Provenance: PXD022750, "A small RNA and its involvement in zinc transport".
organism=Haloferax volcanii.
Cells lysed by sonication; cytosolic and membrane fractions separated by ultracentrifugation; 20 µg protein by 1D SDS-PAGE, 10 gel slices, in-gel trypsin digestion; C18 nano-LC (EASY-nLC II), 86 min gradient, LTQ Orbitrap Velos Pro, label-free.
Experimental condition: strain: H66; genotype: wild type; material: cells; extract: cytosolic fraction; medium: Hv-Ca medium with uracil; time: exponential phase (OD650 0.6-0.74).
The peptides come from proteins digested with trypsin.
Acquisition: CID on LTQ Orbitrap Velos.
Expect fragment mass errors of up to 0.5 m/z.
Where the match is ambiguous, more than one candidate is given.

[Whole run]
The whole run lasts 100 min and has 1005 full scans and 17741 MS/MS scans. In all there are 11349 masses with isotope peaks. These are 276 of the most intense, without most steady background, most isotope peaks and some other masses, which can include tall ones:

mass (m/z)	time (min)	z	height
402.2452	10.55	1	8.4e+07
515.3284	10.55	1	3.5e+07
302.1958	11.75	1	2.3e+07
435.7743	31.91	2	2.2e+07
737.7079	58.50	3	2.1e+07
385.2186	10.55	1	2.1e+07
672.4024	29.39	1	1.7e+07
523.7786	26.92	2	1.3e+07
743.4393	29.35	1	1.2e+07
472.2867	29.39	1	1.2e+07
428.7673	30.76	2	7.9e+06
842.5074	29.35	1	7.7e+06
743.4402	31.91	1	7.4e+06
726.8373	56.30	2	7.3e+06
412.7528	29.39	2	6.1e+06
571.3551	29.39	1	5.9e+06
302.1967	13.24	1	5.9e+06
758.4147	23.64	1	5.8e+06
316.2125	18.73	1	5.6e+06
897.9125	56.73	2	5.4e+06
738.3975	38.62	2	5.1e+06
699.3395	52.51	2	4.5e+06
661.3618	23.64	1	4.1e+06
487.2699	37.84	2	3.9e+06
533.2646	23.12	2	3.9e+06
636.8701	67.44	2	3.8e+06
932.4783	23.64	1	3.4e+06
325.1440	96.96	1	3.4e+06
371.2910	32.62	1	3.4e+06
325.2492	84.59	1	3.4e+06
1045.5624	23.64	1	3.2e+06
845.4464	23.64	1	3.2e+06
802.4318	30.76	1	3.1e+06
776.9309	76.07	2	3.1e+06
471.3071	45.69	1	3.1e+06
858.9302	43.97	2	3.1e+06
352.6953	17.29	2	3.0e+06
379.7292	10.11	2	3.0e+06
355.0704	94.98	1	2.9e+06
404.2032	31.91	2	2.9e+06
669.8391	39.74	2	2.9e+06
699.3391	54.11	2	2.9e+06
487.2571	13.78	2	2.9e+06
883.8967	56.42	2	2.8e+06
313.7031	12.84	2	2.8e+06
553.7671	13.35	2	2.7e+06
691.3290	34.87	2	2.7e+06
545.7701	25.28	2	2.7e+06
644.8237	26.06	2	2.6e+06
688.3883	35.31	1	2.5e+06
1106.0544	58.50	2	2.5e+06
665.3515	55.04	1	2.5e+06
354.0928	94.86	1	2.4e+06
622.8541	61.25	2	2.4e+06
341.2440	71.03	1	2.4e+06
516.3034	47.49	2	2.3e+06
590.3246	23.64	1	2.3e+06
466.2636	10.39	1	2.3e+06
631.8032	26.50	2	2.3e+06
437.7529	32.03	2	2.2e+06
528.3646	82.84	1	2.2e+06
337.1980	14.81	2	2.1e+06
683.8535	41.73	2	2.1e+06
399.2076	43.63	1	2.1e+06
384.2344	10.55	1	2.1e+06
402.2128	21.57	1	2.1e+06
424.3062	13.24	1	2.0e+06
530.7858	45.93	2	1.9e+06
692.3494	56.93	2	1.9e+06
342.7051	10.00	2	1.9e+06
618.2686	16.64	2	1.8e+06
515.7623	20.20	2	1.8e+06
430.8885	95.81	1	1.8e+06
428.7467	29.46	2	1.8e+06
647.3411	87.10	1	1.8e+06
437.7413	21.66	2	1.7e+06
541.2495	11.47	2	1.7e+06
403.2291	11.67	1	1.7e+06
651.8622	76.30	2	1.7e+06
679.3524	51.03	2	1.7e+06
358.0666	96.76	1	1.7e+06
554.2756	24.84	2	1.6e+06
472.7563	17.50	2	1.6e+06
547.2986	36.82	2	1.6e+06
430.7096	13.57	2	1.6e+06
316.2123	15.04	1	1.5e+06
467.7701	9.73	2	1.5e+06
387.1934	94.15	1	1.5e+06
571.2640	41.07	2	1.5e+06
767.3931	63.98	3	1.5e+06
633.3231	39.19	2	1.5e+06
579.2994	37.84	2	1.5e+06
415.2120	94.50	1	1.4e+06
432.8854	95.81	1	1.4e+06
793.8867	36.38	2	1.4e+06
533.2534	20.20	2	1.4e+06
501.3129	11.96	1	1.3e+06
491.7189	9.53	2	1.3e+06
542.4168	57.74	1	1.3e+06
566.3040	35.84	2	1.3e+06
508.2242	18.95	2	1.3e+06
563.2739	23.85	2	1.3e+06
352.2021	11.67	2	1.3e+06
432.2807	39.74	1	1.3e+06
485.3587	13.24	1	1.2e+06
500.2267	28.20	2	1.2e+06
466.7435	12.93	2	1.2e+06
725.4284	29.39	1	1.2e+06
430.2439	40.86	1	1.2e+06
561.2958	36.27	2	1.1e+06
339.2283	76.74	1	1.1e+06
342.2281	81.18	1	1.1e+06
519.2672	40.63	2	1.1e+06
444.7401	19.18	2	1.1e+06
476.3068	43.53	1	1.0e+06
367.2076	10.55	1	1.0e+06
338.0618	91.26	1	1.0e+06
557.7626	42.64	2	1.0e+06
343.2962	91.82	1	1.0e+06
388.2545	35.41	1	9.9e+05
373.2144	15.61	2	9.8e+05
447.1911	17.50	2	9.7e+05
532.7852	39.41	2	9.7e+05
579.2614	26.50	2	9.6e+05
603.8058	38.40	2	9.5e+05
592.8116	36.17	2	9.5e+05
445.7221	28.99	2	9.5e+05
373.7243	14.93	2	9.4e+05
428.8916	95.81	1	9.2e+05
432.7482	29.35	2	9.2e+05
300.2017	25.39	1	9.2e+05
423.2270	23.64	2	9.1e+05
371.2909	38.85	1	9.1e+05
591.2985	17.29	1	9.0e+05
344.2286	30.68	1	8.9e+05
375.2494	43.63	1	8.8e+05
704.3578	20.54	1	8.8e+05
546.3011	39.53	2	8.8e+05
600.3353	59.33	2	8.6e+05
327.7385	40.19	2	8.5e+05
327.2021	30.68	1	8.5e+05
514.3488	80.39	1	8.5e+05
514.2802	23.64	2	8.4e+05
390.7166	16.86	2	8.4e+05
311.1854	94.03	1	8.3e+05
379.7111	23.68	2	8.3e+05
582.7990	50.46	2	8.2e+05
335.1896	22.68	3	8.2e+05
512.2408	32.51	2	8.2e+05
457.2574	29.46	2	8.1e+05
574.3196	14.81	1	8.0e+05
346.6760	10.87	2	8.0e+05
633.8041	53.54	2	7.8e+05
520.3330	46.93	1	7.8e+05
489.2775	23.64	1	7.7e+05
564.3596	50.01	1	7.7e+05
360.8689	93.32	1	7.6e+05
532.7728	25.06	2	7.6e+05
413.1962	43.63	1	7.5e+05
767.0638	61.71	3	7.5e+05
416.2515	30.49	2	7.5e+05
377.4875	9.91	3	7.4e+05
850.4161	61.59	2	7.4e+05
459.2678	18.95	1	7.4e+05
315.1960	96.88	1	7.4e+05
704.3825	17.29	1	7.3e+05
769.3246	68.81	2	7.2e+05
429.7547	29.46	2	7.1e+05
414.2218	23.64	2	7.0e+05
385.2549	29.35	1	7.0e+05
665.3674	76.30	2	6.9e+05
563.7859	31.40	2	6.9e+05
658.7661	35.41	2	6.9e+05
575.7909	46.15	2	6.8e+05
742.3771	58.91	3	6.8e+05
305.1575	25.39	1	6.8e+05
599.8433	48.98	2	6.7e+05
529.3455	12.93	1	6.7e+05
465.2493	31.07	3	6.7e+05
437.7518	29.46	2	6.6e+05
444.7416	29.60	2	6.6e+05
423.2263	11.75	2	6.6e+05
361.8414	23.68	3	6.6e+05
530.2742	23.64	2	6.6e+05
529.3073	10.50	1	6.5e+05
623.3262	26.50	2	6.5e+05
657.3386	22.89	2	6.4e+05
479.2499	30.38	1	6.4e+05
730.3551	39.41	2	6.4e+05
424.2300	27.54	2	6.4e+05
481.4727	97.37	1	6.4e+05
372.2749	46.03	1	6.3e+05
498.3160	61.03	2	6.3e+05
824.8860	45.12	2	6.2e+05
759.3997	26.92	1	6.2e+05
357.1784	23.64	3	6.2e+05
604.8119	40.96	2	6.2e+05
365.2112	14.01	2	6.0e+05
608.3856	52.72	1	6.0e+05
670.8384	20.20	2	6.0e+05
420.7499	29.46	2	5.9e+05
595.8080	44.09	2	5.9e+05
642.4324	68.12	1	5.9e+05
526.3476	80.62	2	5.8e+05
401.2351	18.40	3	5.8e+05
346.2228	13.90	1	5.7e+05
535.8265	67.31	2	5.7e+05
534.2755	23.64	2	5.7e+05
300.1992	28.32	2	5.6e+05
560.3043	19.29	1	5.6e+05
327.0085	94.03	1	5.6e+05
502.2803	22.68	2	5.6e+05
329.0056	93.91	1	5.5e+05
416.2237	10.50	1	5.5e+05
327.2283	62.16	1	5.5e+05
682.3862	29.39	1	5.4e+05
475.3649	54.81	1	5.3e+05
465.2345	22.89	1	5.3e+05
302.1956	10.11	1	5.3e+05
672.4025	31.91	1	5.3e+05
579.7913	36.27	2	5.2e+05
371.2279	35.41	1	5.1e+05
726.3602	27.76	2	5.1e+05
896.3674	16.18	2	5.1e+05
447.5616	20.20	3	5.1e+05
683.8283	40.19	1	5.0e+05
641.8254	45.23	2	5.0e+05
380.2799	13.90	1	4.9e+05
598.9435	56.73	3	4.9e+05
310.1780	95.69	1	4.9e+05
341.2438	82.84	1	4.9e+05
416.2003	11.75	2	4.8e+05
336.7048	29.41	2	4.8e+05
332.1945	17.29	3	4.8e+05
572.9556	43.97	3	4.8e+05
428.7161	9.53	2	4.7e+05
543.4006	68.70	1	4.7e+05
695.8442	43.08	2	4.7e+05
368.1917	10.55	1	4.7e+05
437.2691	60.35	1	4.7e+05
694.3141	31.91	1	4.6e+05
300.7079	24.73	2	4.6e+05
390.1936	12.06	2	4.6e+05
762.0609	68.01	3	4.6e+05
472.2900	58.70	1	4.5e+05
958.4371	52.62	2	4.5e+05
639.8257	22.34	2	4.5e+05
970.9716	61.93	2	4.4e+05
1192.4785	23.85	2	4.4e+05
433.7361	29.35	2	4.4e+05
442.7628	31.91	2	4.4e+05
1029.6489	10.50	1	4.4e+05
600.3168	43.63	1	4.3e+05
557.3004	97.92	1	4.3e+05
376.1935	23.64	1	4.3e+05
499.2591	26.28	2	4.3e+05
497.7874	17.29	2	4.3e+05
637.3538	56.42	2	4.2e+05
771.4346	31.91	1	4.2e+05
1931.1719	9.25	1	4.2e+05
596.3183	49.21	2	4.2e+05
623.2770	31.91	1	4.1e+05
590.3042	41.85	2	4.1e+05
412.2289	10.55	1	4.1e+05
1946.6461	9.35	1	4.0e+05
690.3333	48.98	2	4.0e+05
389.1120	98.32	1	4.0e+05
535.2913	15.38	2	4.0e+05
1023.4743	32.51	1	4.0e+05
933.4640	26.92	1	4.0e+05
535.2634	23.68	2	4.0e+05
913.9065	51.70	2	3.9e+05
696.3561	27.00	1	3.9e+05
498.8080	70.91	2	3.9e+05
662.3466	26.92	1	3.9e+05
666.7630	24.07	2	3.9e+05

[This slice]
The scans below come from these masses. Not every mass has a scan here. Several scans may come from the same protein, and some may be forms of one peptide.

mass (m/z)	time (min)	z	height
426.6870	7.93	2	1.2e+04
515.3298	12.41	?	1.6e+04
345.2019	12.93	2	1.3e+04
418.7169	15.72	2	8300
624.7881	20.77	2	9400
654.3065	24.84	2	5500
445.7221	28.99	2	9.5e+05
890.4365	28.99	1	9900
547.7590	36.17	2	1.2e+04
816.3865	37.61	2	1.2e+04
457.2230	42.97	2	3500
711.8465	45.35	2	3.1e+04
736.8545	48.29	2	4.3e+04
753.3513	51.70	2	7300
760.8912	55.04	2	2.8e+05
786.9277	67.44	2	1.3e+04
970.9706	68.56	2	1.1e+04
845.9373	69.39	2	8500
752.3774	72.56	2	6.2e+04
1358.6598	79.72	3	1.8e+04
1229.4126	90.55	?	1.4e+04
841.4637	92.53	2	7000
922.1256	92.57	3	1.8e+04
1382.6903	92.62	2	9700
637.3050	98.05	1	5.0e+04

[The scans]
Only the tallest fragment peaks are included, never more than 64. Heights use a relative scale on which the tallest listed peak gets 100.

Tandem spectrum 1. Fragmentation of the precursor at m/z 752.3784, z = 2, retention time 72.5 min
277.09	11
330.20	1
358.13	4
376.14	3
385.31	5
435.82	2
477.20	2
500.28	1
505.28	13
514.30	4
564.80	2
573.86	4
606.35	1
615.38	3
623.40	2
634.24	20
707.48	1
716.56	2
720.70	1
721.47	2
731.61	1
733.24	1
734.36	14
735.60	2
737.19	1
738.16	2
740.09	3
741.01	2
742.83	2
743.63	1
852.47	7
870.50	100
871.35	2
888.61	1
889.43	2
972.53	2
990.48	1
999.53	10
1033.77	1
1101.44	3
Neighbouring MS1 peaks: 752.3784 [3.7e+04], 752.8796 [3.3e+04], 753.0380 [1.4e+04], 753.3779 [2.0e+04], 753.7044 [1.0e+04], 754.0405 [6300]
Plausible peptides:
1) [Gln->pyro-Glu]-QFVFEPGTTEPLR 99%
Assignments: 358.13 (b3) | 385.31 (y3) | 435.82 (y8(2+)) | 477.20 (a4) | 505.28 (b4) | 514.30 (y4) | 573.86 (y10(2+)) | 615.38 (y5) | 623.40 (y11(2+)) | 634.24 (b5) | 852.47 (y8-H2O) | 870.50 (y8) | 889.43 (b8) | 972.53 (b9-H2O) | 990.48 (b9) | 999.53 (y9) | 1101.44 (b10-H2O)

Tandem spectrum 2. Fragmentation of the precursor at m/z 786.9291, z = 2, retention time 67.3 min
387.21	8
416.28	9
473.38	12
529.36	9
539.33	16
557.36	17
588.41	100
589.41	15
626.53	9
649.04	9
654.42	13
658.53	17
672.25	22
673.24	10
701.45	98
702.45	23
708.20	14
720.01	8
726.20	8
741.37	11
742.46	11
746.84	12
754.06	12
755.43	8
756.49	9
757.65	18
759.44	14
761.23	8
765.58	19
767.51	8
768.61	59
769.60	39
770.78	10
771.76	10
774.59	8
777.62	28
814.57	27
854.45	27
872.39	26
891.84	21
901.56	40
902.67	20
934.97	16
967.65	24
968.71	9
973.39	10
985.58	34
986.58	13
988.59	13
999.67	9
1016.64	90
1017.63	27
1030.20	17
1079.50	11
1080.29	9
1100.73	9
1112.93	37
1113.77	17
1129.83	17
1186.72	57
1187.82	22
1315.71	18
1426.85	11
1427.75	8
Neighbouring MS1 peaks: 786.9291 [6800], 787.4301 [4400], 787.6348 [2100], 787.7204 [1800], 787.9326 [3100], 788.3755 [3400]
Plausible peptides:
1) TGVEGLDSILN[Deamidated]GGIVK 99%
Assignments: 387.21 (b4) | 416.28 (y4 or a5) | 473.38 (y5) | 529.36 (a6) | 539.33 (b6-H2O) | 557.36 (b6) | 588.41 (y6) | 589.41 (y6 iso1) | 654.42 (b7-H2O) | 658.53 (y13(2+)) | 672.25 (b7) | 673.24 (b7 iso1) | 701.45 (y7) | 702.45 (y7 iso1) | 708.20 (y14(2+)) | 741.37 (b8-H2O) | 759.44 (b8) | 814.57 (y8) | 854.45 (b9-H2O) | 872.39 (b9) | 901.56 (y9) | 902.67 (y9 iso1) | 967.65 (b10-H2O) | 968.71 (b10-H2O iso1) | 985.58 (b10) | 986.58 (b10 iso1) | 1016.64 (y10) | 1017.63 (y10 iso1) | 1100.73 (b11) | 1129.83 (y11) | 1186.72 (y12) | 1187.82 (y12 iso1) | 1315.71 (y13) | 1426.85 (b15) | 1427.75 (b15 iso1)

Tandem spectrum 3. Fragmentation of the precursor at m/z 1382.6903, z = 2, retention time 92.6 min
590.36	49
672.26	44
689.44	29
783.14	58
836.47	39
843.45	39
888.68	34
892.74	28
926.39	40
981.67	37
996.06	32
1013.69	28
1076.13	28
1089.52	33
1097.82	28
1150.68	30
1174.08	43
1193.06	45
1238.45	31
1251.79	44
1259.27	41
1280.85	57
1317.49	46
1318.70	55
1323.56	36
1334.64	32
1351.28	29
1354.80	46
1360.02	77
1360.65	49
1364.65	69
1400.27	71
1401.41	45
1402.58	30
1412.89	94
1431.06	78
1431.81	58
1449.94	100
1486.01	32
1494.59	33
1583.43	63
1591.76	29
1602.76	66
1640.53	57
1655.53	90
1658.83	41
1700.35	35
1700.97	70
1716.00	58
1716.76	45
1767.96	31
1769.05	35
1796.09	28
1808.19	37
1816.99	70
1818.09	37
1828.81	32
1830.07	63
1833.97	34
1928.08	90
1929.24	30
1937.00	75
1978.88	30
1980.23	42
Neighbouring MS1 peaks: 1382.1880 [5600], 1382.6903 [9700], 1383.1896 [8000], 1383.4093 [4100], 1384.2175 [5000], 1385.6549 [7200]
Plausible peptides:
1) EVDYDDVVEDVIDELTELVLLAEK selected as M+1 60%
Assignments: 672.26 (y6) | 836.47 (b7) | 1486.01 (y13) | 1828.81 (y16) | 1928.08 (y17) | 1929.24 (y17 iso1) | 1978.88 (b17)

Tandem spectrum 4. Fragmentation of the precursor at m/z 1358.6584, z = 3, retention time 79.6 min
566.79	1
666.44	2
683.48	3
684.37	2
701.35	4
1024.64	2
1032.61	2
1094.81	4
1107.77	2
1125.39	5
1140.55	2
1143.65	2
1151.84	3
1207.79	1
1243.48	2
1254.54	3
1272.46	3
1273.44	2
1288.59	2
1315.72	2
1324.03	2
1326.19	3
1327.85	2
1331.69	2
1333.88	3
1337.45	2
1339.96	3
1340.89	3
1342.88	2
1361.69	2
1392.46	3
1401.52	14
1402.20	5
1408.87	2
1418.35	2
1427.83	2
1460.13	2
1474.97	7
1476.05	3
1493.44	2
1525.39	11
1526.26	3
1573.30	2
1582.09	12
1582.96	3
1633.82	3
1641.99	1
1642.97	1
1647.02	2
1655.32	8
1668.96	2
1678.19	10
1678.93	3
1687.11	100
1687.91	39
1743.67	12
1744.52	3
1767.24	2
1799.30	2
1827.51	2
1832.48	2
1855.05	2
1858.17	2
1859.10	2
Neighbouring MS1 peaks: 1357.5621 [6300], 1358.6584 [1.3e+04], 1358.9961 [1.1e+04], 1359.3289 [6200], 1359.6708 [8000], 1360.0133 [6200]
Plausible peptides:
1) DGSVTQIPILTM[Oxidation]PGDDDTHPIPDLTGYITEGQIYIDR selected as M+1 85%
Assignments: 683.48 (b7-H2O) | 701.35 (b7) | 1032.61 (y18(2+)) | 1151.84 (y20(2+)) | 1254.54 (b12-H2O) | 1401.52 (y25(2+)) | 1474.97 (y26(2+)) | 1525.39 (y27(2+)) | 1582.09 (y28(2+)) | 1633.82 (b31(2+)) | 1678.19 (y30-H2O(2+) or y30-NH3(2+)) | 1687.11 (y30(2+)) | 1743.67 (y31(2+))

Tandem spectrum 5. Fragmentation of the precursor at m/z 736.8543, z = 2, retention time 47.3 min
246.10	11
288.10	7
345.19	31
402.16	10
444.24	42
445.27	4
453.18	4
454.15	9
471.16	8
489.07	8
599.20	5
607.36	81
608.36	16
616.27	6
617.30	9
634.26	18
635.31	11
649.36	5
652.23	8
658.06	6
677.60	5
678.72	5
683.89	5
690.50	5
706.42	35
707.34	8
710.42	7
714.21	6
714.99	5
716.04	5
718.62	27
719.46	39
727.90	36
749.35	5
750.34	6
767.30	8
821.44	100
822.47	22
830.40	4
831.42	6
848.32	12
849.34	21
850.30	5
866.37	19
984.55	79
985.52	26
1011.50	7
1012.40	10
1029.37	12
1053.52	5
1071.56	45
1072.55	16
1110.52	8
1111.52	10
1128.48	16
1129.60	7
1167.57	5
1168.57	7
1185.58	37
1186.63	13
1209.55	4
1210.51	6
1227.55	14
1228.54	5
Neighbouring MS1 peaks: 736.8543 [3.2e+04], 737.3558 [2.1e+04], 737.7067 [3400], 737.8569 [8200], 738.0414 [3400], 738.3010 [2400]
Plausible peptides:
1) TGENSYDVYVVAR 99%
Assignments: 246.10 (y2) | 288.10 (b3) | 345.19 (y3) | 402.16 (b4) | 444.24 (y4) | 445.27 (y4 iso1) | 471.16 (b5-H2O) | 489.07 (b5) | 607.36 (y5) | 608.36 (y5 iso1) | 634.26 (b6-H2O) | 652.23 (b6) | 658.06 (y11(2+)) | 706.42 (y6) | 707.34 (y6 iso1) | 727.90 (precursor-H2O(2+)) | 749.35 (b7-H2O) | 750.34 (b7-NH3) | 767.30 (b7) | 821.44 (y7) | 822.47 (y7 iso1) | 848.32 (b8-H2O) | 849.34 (b8-NH3) | 850.30 (b8-NH3 iso1) | 866.37 (b8) | 984.55 (y8) | 985.52 (y8 iso1) | 1011.50 (b9-H2O) | 1012.40 (b9-NH3) | 1029.37 (b9) | 1053.52 (y9-H2O) | 1071.56 (y9) | 1072.55 (y9 iso1) | 1110.52 (b10-H2O) | 1111.52 (b10-NH3) | 1128.48 (b10) | 1129.60 (b10 iso1) | 1167.57 (y10-H2O) | 1168.57 (y10-NH3) | 1185.58 (y10) | 1186.63 (y10 iso1) | 1209.55 (b11-H2O) | 1210.51 (b11-NH3) | 1227.55 (b11) | 1228.54 (b11 iso1)

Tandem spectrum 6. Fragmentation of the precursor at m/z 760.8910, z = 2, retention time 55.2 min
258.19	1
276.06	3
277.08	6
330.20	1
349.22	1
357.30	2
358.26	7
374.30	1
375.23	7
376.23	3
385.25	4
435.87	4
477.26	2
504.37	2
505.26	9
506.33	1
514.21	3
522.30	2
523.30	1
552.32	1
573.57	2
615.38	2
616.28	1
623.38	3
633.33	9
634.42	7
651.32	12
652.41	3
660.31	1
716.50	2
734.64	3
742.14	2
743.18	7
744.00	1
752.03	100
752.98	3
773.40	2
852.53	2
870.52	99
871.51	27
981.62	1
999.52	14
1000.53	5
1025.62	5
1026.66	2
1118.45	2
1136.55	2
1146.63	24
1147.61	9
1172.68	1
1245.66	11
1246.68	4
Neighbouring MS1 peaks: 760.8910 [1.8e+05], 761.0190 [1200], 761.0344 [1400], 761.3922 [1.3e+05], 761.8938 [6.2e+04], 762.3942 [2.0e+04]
Relative to scan 1, the neutral mass is about 17.03 Da heavier. Shared peaks include that scan's y3, y4, y5, y8, y8(2+) and y9. Moved by the same mass: that scan's b3 to 375.23, b4 to 522.30, b5 to 651.32.
Plausible peptides:
1) QFVFEPGTTEPLR 99%
Assignments: 276.06 (b2) | 358.26 (b3-NH3) | 375.23 (b3) | 385.25 (y3) | 435.87 (y8(2+)) | 504.37 (b4-H2O) | 505.26 (b4-NH3) | 506.33 (b4-NH3 iso1) | 514.21 (y4) | 522.30 (b4) | 615.38 (y5) | 616.28 (y5 iso1) | 633.33 (b5-H2O) | 651.32 (b5) | 652.41 (b5 iso1) | 716.50 (y6) | 752.03 (precursor-H2O(2+)) | 852.53 (y8-H2O) | 870.52 (y8) | 871.51 (y8 iso1) | 999.52 (y9) | 1000.53 (y9 iso1) | 1136.55 (b10) | 1146.63 (y10) | 1147.61 (y10 iso1) | 1245.66 (y11) | 1246.68 (y11 iso1)

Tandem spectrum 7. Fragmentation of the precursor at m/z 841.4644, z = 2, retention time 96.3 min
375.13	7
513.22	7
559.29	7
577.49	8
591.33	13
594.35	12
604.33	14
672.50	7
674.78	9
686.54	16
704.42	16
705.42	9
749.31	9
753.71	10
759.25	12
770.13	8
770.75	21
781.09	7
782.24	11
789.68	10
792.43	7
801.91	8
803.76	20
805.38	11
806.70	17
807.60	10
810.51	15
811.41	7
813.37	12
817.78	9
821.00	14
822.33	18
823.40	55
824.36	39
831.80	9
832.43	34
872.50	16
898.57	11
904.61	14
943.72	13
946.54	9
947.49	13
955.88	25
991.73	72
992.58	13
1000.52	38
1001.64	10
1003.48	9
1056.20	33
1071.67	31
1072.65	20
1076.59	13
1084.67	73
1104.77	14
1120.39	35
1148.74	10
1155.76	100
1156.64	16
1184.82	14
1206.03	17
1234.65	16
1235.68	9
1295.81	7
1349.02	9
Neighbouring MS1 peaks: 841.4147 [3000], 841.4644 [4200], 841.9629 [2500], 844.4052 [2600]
Plausible peptides:
1) QVAAQIAGADAADIIVR 90%
2) LGAYATLSTVLSESIR selected as M+1 5%
The evidence is split between these peptides.
Assignments for the leading candidate: 594.35 (b6-NH3) | 686.54 (y6) | 792.43 (b9-H2O) | 810.51 (b9) | 811.41 (b9 iso1) | 832.43 (precursor-H2O(2+)) | 872.50 (y8) | 1000.52 (y10) | 1001.64 (y10 iso1) | 1071.67 (y11) | 1072.65 (y11 iso1) | 1184.82 (y12)

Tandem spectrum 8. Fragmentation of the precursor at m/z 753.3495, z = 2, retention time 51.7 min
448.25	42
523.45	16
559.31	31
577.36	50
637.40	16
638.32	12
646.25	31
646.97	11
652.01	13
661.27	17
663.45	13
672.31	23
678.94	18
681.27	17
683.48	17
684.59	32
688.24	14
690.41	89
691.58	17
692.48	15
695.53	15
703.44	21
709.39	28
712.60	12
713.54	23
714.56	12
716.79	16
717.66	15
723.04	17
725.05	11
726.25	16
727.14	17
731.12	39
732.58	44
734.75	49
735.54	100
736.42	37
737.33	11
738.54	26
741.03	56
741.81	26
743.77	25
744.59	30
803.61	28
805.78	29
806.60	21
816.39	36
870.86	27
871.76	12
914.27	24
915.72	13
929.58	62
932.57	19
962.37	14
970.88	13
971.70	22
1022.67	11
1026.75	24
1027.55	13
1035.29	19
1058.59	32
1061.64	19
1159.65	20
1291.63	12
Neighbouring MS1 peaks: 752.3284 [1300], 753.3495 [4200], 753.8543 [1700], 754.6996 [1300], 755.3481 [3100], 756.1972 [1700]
Plausible peptides:
1) DVTEEELLETGDR 99%
Assignments: 448.25 (y4) | 559.31 (y5-H2O) | 577.36 (y5) | 646.25 (y11(2+)) | 690.41 (y6) | 691.58 (y6 iso1) | 703.44 (b6) | 744.59 (precursor-H2O(2+)) | 803.61 (y7) | 816.39 (b7) | 929.58 (b8) | 932.57 (y8) | 1058.59 (b9) | 1061.64 (y9) | 1159.65 (b10) | 1291.63 (y11)

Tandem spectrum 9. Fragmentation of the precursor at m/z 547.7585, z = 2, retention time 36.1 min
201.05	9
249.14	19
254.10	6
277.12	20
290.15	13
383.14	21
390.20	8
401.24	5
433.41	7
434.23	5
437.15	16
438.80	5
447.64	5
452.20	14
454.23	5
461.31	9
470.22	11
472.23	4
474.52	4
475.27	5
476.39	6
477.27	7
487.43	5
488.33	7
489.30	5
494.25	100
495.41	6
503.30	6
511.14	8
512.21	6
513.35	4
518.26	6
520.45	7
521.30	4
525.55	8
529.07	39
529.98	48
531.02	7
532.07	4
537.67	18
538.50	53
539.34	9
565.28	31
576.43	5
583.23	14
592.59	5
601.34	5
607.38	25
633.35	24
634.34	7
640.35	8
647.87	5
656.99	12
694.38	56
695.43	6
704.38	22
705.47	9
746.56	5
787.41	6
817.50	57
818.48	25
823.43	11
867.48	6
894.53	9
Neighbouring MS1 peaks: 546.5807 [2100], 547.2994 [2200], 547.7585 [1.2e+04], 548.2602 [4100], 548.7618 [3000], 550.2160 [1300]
Plausible peptides:
1) EAAESIGFDR 99%
Assignments: 201.05 (b2) | 254.10 (b3-H2O) | 290.15 (y2) | 383.14 (b4-H2O) | 401.24 (b4) | 437.15 (y3) | 470.22 (b5-H2O) | 477.27 (y4-NH3) | 488.33 (b5) | 494.25 (y4) | 495.41 (y4 iso1) | 538.50 (precursor-H2O(2+)) | 583.23 (b6-H2O) | 601.34 (b6) | 607.38 (y5) | 640.35 (b7-H2O) | 694.38 (y6) | 695.43 (y6 iso1) | 787.41 (b8-H2O) | 823.43 (y7) | 894.53 (y8)

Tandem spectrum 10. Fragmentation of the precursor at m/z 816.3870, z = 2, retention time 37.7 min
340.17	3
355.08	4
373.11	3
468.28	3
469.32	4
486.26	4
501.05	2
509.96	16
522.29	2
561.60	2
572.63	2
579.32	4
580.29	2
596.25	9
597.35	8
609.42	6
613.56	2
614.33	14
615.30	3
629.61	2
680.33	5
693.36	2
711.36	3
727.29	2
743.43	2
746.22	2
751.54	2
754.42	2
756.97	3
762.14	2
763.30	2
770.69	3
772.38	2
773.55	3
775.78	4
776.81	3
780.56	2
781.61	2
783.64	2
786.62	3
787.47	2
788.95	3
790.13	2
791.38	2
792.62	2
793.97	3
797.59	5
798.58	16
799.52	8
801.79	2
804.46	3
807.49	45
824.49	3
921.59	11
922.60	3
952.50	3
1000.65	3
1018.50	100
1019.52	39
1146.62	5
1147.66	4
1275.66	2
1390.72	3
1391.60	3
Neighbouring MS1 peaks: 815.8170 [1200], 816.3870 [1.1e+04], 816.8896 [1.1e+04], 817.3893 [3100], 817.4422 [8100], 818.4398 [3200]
Plausible peptides:
1) QLDEQPPGSASFEAR 99%
Assignments: 340.17 (b3-NH3) | 468.28 (b4-H2O) | 469.32 (b4-NH3) | 486.26 (b4) | 509.96 (y10(2+)) | 522.29 (y4) | 596.25 (b5-H2O) | 609.42 (y5) | 614.33 (b5) | 615.30 (b5 iso1) | 680.33 (y6) | 693.36 (b6-H2O) | 711.36 (b6) | 791.38 (b7-NH3) | 807.49 (precursor-H2O(2+)) | 824.49 (y8) | 921.59 (y9) | 922.60 (y9 iso1) | 952.50 (b9) | 1018.50 (y10) | 1019.52 (y10 iso1) | 1146.62 (y11) | 1147.66 (y11 iso1) | 1275.66 (y12) | 1390.72 (y13) | 1391.60 (y13 iso1)

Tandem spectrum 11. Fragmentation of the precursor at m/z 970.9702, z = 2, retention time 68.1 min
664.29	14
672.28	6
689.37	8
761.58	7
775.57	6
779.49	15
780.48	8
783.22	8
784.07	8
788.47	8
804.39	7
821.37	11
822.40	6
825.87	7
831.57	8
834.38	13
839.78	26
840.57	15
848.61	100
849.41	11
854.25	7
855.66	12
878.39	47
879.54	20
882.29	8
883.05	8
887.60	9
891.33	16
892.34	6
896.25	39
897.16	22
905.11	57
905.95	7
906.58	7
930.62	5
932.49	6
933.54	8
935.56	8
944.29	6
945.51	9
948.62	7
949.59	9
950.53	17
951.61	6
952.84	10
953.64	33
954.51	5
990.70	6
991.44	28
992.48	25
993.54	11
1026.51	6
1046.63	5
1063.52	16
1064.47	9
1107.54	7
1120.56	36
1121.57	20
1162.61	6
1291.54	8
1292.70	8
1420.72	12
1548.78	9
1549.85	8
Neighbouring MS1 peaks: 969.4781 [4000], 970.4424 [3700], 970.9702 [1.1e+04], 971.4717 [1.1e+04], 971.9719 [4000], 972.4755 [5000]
Plausible peptides:
1) VIETYDLDGFGEQLADR 90%
Assignments: 788.47 (y7) | 834.38 (b7) | 935.56 (y8) | 949.59 (b8) | 1107.54 (y10)

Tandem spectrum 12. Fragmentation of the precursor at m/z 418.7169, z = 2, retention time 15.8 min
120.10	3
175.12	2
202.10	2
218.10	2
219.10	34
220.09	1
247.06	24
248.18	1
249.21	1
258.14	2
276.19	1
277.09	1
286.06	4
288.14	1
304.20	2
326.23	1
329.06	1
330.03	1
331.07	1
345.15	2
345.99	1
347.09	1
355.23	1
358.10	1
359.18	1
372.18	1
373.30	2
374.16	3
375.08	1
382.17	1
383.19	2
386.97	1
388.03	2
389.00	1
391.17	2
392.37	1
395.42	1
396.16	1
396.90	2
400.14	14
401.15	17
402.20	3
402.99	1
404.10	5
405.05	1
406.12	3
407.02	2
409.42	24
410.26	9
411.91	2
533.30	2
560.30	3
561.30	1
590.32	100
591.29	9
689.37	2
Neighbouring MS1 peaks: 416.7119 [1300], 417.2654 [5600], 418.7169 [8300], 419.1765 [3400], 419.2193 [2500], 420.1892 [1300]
Plausible peptides:
1) FVGEQTR 99%
Assignments: 175.12 (y1) | 219.10 (a2) | 247.06 (b2) | 286.06 (b3-H2O) | 304.20 (b3) | 345.15 (y6(2+)) | 404.10 (y3) | 405.05 (y3 iso1) | 409.42 (precursor-H2O(2+)) | 590.32 (y5) | 591.29 (y5 iso1) | 689.37 (y6)

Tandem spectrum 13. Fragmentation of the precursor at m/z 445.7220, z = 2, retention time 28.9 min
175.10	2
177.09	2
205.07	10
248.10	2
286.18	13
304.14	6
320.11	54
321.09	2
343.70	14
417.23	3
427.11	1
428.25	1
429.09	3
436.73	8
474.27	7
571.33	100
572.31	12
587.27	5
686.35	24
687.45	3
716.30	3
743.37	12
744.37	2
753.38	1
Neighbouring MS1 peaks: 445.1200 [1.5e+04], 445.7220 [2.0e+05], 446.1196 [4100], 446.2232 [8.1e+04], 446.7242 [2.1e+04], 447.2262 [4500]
Plausible peptides:
1) FGDPGIER 99%
Assignments: 175.10 (y1) | 177.09 (a2) | 205.07 (b2) | 286.18 (y2-H2O or y5(2+)) | 304.14 (y2) | 320.11 (b3) | 343.70 (y6(2+)) | 436.73 (precursor-H2O(2+)) | 571.33 (y5) | 572.31 (y5 iso1) | 587.27 (b6) | 686.35 (y6) | 687.45 (y6 iso1) | 716.30 (b7) | 743.37 (y7) | 744.37 (y7 iso1)

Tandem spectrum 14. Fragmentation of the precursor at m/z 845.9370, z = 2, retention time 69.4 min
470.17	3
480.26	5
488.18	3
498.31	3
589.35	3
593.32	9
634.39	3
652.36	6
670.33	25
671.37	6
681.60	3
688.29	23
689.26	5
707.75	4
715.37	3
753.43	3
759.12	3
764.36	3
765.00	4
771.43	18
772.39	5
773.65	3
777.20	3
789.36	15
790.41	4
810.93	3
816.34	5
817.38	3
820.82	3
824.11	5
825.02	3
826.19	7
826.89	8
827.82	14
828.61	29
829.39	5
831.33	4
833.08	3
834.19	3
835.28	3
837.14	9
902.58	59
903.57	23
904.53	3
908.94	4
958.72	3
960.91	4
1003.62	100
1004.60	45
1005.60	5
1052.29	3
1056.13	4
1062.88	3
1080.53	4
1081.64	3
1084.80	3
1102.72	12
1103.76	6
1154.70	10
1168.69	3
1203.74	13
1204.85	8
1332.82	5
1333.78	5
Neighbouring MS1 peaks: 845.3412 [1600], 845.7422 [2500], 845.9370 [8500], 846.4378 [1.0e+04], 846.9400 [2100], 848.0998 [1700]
Plausible peptides:
1) GDSVETVTPLVEAAFR 90%
Assignments: 470.17 (b5-H2O) | 488.18 (b5) | 589.35 (b6) | 593.32 (y5) | 670.33 (b7-H2O) | 688.29 (b7) | 689.26 (b7 iso1) | 771.43 (b8-H2O) | 772.39 (b8-H2O iso1) | 789.36 (b8) | 790.41 (b8 iso1) | 837.14 (precursor-H2O(2+)) | 902.58 (y8) | 903.57 (y8 iso1) | 1003.62 (y9) | 1004.60 (y9 iso1) | 1080.53 (b11-H2O) | 1081.64 (b11-H2O iso1) | 1102.72 (y10) | 1103.76 (y10 iso1) | 1203.74 (y11) | 1204.85 (y11 iso1) | 1332.82 (y12) | 1333.78 (y12 iso1)

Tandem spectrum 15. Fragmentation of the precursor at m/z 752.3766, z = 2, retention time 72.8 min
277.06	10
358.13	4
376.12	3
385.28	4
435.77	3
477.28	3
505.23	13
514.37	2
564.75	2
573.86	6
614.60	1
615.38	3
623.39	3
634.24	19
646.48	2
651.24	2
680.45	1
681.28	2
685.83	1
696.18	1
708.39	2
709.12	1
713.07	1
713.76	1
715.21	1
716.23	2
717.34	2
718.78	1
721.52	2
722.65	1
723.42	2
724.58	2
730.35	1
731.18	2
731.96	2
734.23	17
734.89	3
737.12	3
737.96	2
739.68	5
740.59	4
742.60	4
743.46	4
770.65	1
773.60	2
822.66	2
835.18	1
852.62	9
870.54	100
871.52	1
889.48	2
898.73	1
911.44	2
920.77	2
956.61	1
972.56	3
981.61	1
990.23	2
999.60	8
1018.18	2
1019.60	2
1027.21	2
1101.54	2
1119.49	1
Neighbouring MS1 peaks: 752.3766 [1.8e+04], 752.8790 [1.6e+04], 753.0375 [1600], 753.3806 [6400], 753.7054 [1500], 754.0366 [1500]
The same precursor as scan 1 and at about the same time. Shared peaks include that scan's y3, y4, y5, y8, y8(2+), y9, y10(2+) and y11(2+).
Plausible peptides:
1) [Gln->pyro-Glu]-QFVFEPGTTEPLR 99%
Assignments: 358.13 (b3) | 385.28 (y3) | 435.77 (y8(2+)) | 477.28 (a4) | 505.23 (b4) | 514.37 (y4) | 573.86 (y10(2+)) | 615.38 (y5) | 623.39 (y11(2+)) | 634.24 (b5) | 743.46 (precursor-H2O(2+)) | 773.60 (y7) | 852.62 (y8-H2O) | 870.54 (y8) | 889.48 (b8) | 972.56 (b9-H2O) | 999.60 (y9) | 1101.54 (b10-H2O)

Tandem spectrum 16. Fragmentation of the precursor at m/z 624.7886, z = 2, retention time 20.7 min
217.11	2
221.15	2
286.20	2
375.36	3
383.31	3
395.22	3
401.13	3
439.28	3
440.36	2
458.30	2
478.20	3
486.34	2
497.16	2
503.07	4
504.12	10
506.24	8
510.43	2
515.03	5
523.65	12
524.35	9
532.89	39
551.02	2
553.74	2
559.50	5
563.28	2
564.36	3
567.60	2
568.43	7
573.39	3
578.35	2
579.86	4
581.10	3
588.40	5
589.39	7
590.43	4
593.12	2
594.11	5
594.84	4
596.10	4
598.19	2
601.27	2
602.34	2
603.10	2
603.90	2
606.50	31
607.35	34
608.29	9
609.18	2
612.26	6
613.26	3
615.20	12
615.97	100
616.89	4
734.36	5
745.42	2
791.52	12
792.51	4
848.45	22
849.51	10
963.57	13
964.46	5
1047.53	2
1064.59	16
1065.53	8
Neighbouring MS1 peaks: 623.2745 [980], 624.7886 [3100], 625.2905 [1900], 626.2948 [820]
Plausible peptides:
1) LATDGGDDETVR 99%
Assignments: 286.20 (b3) | 375.36 (y3) | 383.31 (b4-H2O) | 401.13 (b4) | 458.30 (b5) | 497.16 (b6-H2O) | 504.12 (y4) | 532.89 (y10(2+)) | 568.43 (y11(2+)) | 601.27 (y5-H2O) | 612.26 (b7-H2O) | 613.26 (b7-H2O iso1) | 615.97 (precursor-H2O(2+)) | 734.36 (y6) | 745.42 (b8) | 791.52 (y7) | 792.51 (y7 iso1) | 848.45 (y8) | 849.51 (y8 iso1) | 963.57 (y9) | 964.46 (y9 iso1) | 1064.59 (y10) | 1065.53 (y10 iso1)

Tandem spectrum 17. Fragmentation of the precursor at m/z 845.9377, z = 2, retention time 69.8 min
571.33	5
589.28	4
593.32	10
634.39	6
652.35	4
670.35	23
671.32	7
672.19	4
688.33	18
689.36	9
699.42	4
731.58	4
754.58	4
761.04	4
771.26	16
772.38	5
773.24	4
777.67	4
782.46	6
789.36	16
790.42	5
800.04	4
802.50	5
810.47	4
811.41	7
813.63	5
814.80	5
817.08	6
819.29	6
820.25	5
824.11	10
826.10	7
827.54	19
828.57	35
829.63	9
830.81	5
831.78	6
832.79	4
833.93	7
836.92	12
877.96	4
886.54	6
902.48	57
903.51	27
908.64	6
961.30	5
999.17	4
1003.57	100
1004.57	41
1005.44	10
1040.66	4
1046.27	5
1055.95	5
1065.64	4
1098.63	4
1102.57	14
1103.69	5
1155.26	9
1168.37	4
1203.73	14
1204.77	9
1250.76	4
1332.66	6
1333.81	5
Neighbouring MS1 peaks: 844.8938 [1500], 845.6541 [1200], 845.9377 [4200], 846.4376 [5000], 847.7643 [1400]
The same precursor as scan 14 and at about the same time. Recurring here: scan 14's b7, b8, y5, y8, y9, y10, y11 and y12.
Plausible peptides:
1) GDSVETVTPLVEAAFR 99%
Assignments: 571.33 (b6-H2O) | 589.28 (b6) | 593.32 (y5) | 670.35 (b7-H2O) | 688.33 (b7) | 689.36 (b7 iso1) | 771.26 (b8-H2O) | 772.38 (b8-H2O iso1) | 789.36 (b8) | 790.42 (b8 iso1) | 836.92 (precursor-H2O(2+)) | 886.54 (b9) | 902.48 (y8) | 903.51 (y8 iso1) | 1003.57 (y9) | 1004.57 (y9 iso1) | 1098.63 (b11) | 1102.57 (y10) | 1103.69 (y10 iso1) | 1203.73 (y11) | 1204.77 (y11 iso1) | 1332.66 (y12) | 1333.81 (y12 iso1)

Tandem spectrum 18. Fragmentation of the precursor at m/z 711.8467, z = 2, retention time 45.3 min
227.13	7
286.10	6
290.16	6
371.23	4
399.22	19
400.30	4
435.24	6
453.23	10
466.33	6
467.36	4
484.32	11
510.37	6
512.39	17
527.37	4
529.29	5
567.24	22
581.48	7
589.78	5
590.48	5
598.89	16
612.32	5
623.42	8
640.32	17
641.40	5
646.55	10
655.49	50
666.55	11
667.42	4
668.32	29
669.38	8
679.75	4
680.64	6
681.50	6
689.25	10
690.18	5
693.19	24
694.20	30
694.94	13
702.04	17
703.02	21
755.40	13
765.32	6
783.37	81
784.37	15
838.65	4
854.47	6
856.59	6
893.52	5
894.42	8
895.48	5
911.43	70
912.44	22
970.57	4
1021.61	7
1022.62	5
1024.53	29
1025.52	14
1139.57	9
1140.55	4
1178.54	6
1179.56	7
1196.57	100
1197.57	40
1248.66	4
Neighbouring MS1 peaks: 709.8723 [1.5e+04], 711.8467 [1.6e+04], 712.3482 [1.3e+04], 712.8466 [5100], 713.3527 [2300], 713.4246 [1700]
Plausible peptides:
1) ILGDLQDTNYDR 99%
Assignments: 227.13 (b2) | 290.16 (y2) | 371.23 (a4) | 399.22 (b4) | 400.30 (b4 iso1) | 435.24 (y3-H2O) | 453.23 (y3) | 484.32 (a5) | 512.39 (b5) | 567.24 (y4) | 598.89 (y10(2+)) | 623.42 (b6-NH3) | 640.32 (b6) | 641.40 (b6 iso1) | 646.55 (y11-H2O(2+)) | 655.49 (y11(2+)) | 668.32 (y5) | 669.38 (y5 iso1) | 703.02 (precursor-H2O(2+)) | 755.40 (b7) | 765.32 (y6-H2O) | 783.37 (y6) | 784.37 (y6 iso1) | 856.59 (b8) | 893.52 (y7-H2O) | 894.42 (y7-NH3) | 895.48 (y7-NH3 iso1) | 911.43 (y7) | 912.44 (y7 iso1) | 970.57 (b9) | 1024.53 (y8) | 1025.52 (y8 iso1) | 1139.57 (y9) | 1140.55 (y9 iso1) | 1178.54 (y10-H2O) | 1179.56 (y10-NH3) | 1196.57 (y10) | 1197.57 (y10 iso1) | 1248.66 (b11)

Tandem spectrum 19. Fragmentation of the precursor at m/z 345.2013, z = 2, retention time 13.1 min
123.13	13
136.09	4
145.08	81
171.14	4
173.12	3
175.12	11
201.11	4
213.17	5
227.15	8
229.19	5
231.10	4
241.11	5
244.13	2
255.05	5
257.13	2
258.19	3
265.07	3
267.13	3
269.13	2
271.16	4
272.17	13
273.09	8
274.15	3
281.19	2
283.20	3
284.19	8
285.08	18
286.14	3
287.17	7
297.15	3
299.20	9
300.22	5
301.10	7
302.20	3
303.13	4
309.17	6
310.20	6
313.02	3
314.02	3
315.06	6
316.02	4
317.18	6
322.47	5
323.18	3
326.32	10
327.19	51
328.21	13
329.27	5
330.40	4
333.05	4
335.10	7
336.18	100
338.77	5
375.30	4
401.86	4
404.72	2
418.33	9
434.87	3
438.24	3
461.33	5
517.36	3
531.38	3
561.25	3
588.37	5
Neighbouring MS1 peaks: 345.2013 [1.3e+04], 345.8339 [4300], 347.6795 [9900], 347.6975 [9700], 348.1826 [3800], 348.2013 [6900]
Plausible peptides:
1) TAAGTLR 70%
Assignments: 145.08 (a2) | 173.12 (b2) | 175.12 (y1) | 244.13 (b3) | 283.20 (b4-H2O) | 301.10 (b4) | 336.18 (precursor-H2O(2+)) | 517.36 (y5) | 588.37 (y6)

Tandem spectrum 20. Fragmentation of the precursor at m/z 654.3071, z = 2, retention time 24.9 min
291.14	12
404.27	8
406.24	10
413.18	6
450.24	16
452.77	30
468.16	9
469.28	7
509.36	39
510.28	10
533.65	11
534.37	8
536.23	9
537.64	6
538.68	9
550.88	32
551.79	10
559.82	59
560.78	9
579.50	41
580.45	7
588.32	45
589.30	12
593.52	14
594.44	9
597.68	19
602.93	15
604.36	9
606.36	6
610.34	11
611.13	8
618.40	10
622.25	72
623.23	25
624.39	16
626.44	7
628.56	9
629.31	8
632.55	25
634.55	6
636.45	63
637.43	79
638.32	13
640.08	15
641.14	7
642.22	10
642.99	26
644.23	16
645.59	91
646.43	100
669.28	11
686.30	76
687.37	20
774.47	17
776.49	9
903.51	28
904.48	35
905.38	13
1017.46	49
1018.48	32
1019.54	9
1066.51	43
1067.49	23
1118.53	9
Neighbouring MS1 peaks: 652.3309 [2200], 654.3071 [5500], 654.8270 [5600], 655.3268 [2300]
Plausible peptides: none found

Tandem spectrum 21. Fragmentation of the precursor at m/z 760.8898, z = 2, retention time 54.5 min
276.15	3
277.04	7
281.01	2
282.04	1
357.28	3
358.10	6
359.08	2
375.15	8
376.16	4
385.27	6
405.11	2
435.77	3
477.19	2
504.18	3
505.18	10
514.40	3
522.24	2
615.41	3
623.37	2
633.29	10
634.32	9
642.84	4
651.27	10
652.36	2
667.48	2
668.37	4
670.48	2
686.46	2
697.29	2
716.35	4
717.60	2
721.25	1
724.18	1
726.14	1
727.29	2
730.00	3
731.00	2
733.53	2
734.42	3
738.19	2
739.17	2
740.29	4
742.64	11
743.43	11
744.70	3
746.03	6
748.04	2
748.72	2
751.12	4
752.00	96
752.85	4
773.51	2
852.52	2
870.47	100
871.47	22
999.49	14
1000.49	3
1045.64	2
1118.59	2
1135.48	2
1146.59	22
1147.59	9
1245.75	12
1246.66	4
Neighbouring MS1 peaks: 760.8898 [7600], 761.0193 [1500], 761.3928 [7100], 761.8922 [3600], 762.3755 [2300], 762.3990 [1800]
The same precursor as scan 6. Shared peaks include scan 6's y4, y5, y6, y8, y8(2+), y9, y10 and y11.
Plausible peptides:
1) QFVFEPGTTEPLR 99%
Assignments: 276.15 (b2) | 357.28 (b3-H2O) | 358.10 (b3-NH3) | 359.08 (b3-NH3 iso1) | 375.15 (b3) | 385.27 (y3) | 435.77 (y8(2+)) | 504.18 (b4-H2O) | 505.18 (b4-NH3) | 514.40 (y4) | 615.41 (y5) | 633.29 (b5-H2O) | 651.27 (b5) | 652.36 (b5 iso1) | 716.35 (y6) | 752.00 (precursor-H2O(2+)) | 773.51 (y7) | 870.47 (y8) | 871.47 (y8 iso1) | 999.49 (y9) | 1000.49 (y9 iso1) | 1146.59 (y10) | 1147.59 (y10 iso1) | 1245.75 (y11) | 1246.66 (y11 iso1)

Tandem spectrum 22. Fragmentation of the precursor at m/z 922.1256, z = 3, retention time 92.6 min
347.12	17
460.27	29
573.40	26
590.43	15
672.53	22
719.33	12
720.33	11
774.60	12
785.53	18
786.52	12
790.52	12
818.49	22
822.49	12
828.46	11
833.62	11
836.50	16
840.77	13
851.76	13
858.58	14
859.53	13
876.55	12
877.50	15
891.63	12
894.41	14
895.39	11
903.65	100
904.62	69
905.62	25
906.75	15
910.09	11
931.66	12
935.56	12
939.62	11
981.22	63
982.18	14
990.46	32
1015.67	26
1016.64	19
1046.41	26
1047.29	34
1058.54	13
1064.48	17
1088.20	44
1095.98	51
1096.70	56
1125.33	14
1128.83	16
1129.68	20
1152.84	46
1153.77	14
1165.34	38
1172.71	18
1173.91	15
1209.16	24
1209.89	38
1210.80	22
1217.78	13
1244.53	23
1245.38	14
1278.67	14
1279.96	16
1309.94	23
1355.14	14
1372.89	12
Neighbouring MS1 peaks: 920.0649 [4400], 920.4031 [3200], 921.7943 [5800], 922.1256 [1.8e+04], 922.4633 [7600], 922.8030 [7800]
Plausible peptides:
1) EVDYDDVVEDVIDELTELVLLAEK selected as M+1 99%
Assignments: 347.12 (y3) | 460.27 (y4) | 573.40 (y5) | 672.53 (y6) | 719.33 (b6-H2O) | 785.53 (y7) | 786.52 (y7 iso1) | 818.49 (b14(2+) or b7-H2O) | 836.50 (b7) | 935.56 (b8) | 981.22 (b17-H2O(2+)) | 1015.67 (y9) | 1016.64 (y9 iso1) | 1046.41 (b9-H2O or b18(2+)) | 1064.48 (b9) | 1095.98 (b19(2+)) | 1128.83 (y10) | 1152.84 (b20(2+)) | 1209.16 (b21(2+)) | 1244.53 (b22(2+)) | 1278.67 (b11) | 1372.89 (y12)

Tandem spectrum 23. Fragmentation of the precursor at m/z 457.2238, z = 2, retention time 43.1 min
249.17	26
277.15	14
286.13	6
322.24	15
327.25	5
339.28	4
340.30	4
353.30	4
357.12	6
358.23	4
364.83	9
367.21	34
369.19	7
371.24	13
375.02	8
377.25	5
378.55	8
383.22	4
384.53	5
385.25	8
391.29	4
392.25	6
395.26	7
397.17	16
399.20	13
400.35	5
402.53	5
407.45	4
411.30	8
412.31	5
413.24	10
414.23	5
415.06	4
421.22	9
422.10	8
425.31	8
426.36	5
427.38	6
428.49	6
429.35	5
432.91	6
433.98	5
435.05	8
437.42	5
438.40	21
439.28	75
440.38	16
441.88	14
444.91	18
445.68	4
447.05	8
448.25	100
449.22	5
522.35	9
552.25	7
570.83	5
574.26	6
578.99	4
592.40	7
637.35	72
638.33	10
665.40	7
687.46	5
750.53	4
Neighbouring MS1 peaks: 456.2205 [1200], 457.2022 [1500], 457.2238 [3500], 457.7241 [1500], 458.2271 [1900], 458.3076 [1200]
Plausible peptides:
1) YLDFAER 90%
Assignments: 249.17 (a2) | 277.15 (b2) | 286.13 (y2-H2O) | 392.25 (b3) | 448.25 (precursor-H2O(2+)) | 522.35 (y4) | 637.35 (y5) | 638.33 (y5 iso1) | 750.53 (y6)

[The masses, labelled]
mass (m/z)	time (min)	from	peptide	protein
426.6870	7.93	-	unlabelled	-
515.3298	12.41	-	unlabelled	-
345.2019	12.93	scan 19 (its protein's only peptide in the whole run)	TAAGTLR (uncertain)	HVO_1357, if the peptide is right (rests on one peptide)
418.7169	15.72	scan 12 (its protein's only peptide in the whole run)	FVGEQTR	SRPBCC domain-containing protein (A0A8T5CMF7) (rests on one peptide)
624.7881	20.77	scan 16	LATDGGDDETVR	histidine kinase (A0A558GDD9)
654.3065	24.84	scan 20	unlabelled	-
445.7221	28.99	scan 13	FGDPGIER	Cytochrome c oxidase subunit II (A0A8T5CBH5)
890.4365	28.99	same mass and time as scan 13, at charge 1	FGDPGIER	Cytochrome c oxidase subunit II (A0A8T5CBH5)
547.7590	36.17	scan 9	EAAESIGFDR	Circ1 (C7DU18)
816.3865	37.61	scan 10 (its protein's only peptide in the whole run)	QLDEQPPGSASFEAR	Ferritin-like domain-containing protein (A0A558G8A2) (rests on one peptide)
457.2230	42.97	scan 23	YLDFAER	atpB
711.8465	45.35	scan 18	ILGDLQDTNYDR	Circ1 (C7DU18)
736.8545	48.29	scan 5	TGENSYDVYVVAR	Cytochrome c oxidase subunit II (A0A8T5CBH5)
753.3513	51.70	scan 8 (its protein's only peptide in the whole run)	DVTEEELLETGDR	Aldehyde ferredoxin oxidoreductase family protein (A0A8T5C095) (rests on one peptide)
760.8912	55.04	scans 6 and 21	QFVFEPGTTEPLR	Cytochrome c oxidase subunit II (A0A8T5CBH5)
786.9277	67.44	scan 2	TGVEGLDSILN[Deamidated]GGIVK	Circ1 (C7DU18)
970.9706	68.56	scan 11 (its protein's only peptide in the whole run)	VIETYDLDGFGEQLADR	Uncharacterized protein (A0A8T5CJG4) (rests on one peptide)
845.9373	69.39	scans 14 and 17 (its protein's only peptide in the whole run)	GDSVETVTPLVEAAFR	GIY-YIG nuclease family protein (A0A8T5CDI0) (rests on one peptide)
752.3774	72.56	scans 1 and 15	[Gln->pyro-Glu]-QFVFEPGTTEPLR	Cytochrome c oxidase subunit II (A0A8T5CBH5)
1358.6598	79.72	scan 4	DGSVTQIPILTM[Oxidation]PGDDDTHPIPDLTGYITEGQIYIDR selected as M+1	atpB
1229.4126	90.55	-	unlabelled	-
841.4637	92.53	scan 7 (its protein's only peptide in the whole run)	QVAAQIAGADAADIIVR	secD (rests on one peptide)
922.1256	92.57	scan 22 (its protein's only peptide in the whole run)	EVDYDDVVEDVIDELTELVLLAEK selected as M+1	folCP (rests on one peptide)
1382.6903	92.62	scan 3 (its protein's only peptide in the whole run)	EVDYDDVVEDVIDELTELVLLAEK selected as M+1 (uncertain)	folCP, if the peptide is right (rests on one peptide)
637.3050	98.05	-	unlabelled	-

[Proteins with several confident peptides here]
- Scans 1, 5, 6, 13, 15 and 21: 3 peptides of Cytochrome c oxidase subunit II (JK351_10205, A0A8T5CBH5). These scans cover residues 55-88 of its 179 residues.
- Scans 2, 9 and 18: 3 peptides of Circ1 (JK351_00520, C7DU18). These scans cover residues 7-22, 69-78 and 109-120 of its 246 residues.
- Scans 4 and 23: 2 peptides of A-type ATP synthase subunit B (atpB, Q48333). These scans cover residues 298-334 and 404-410 of its 468 residues.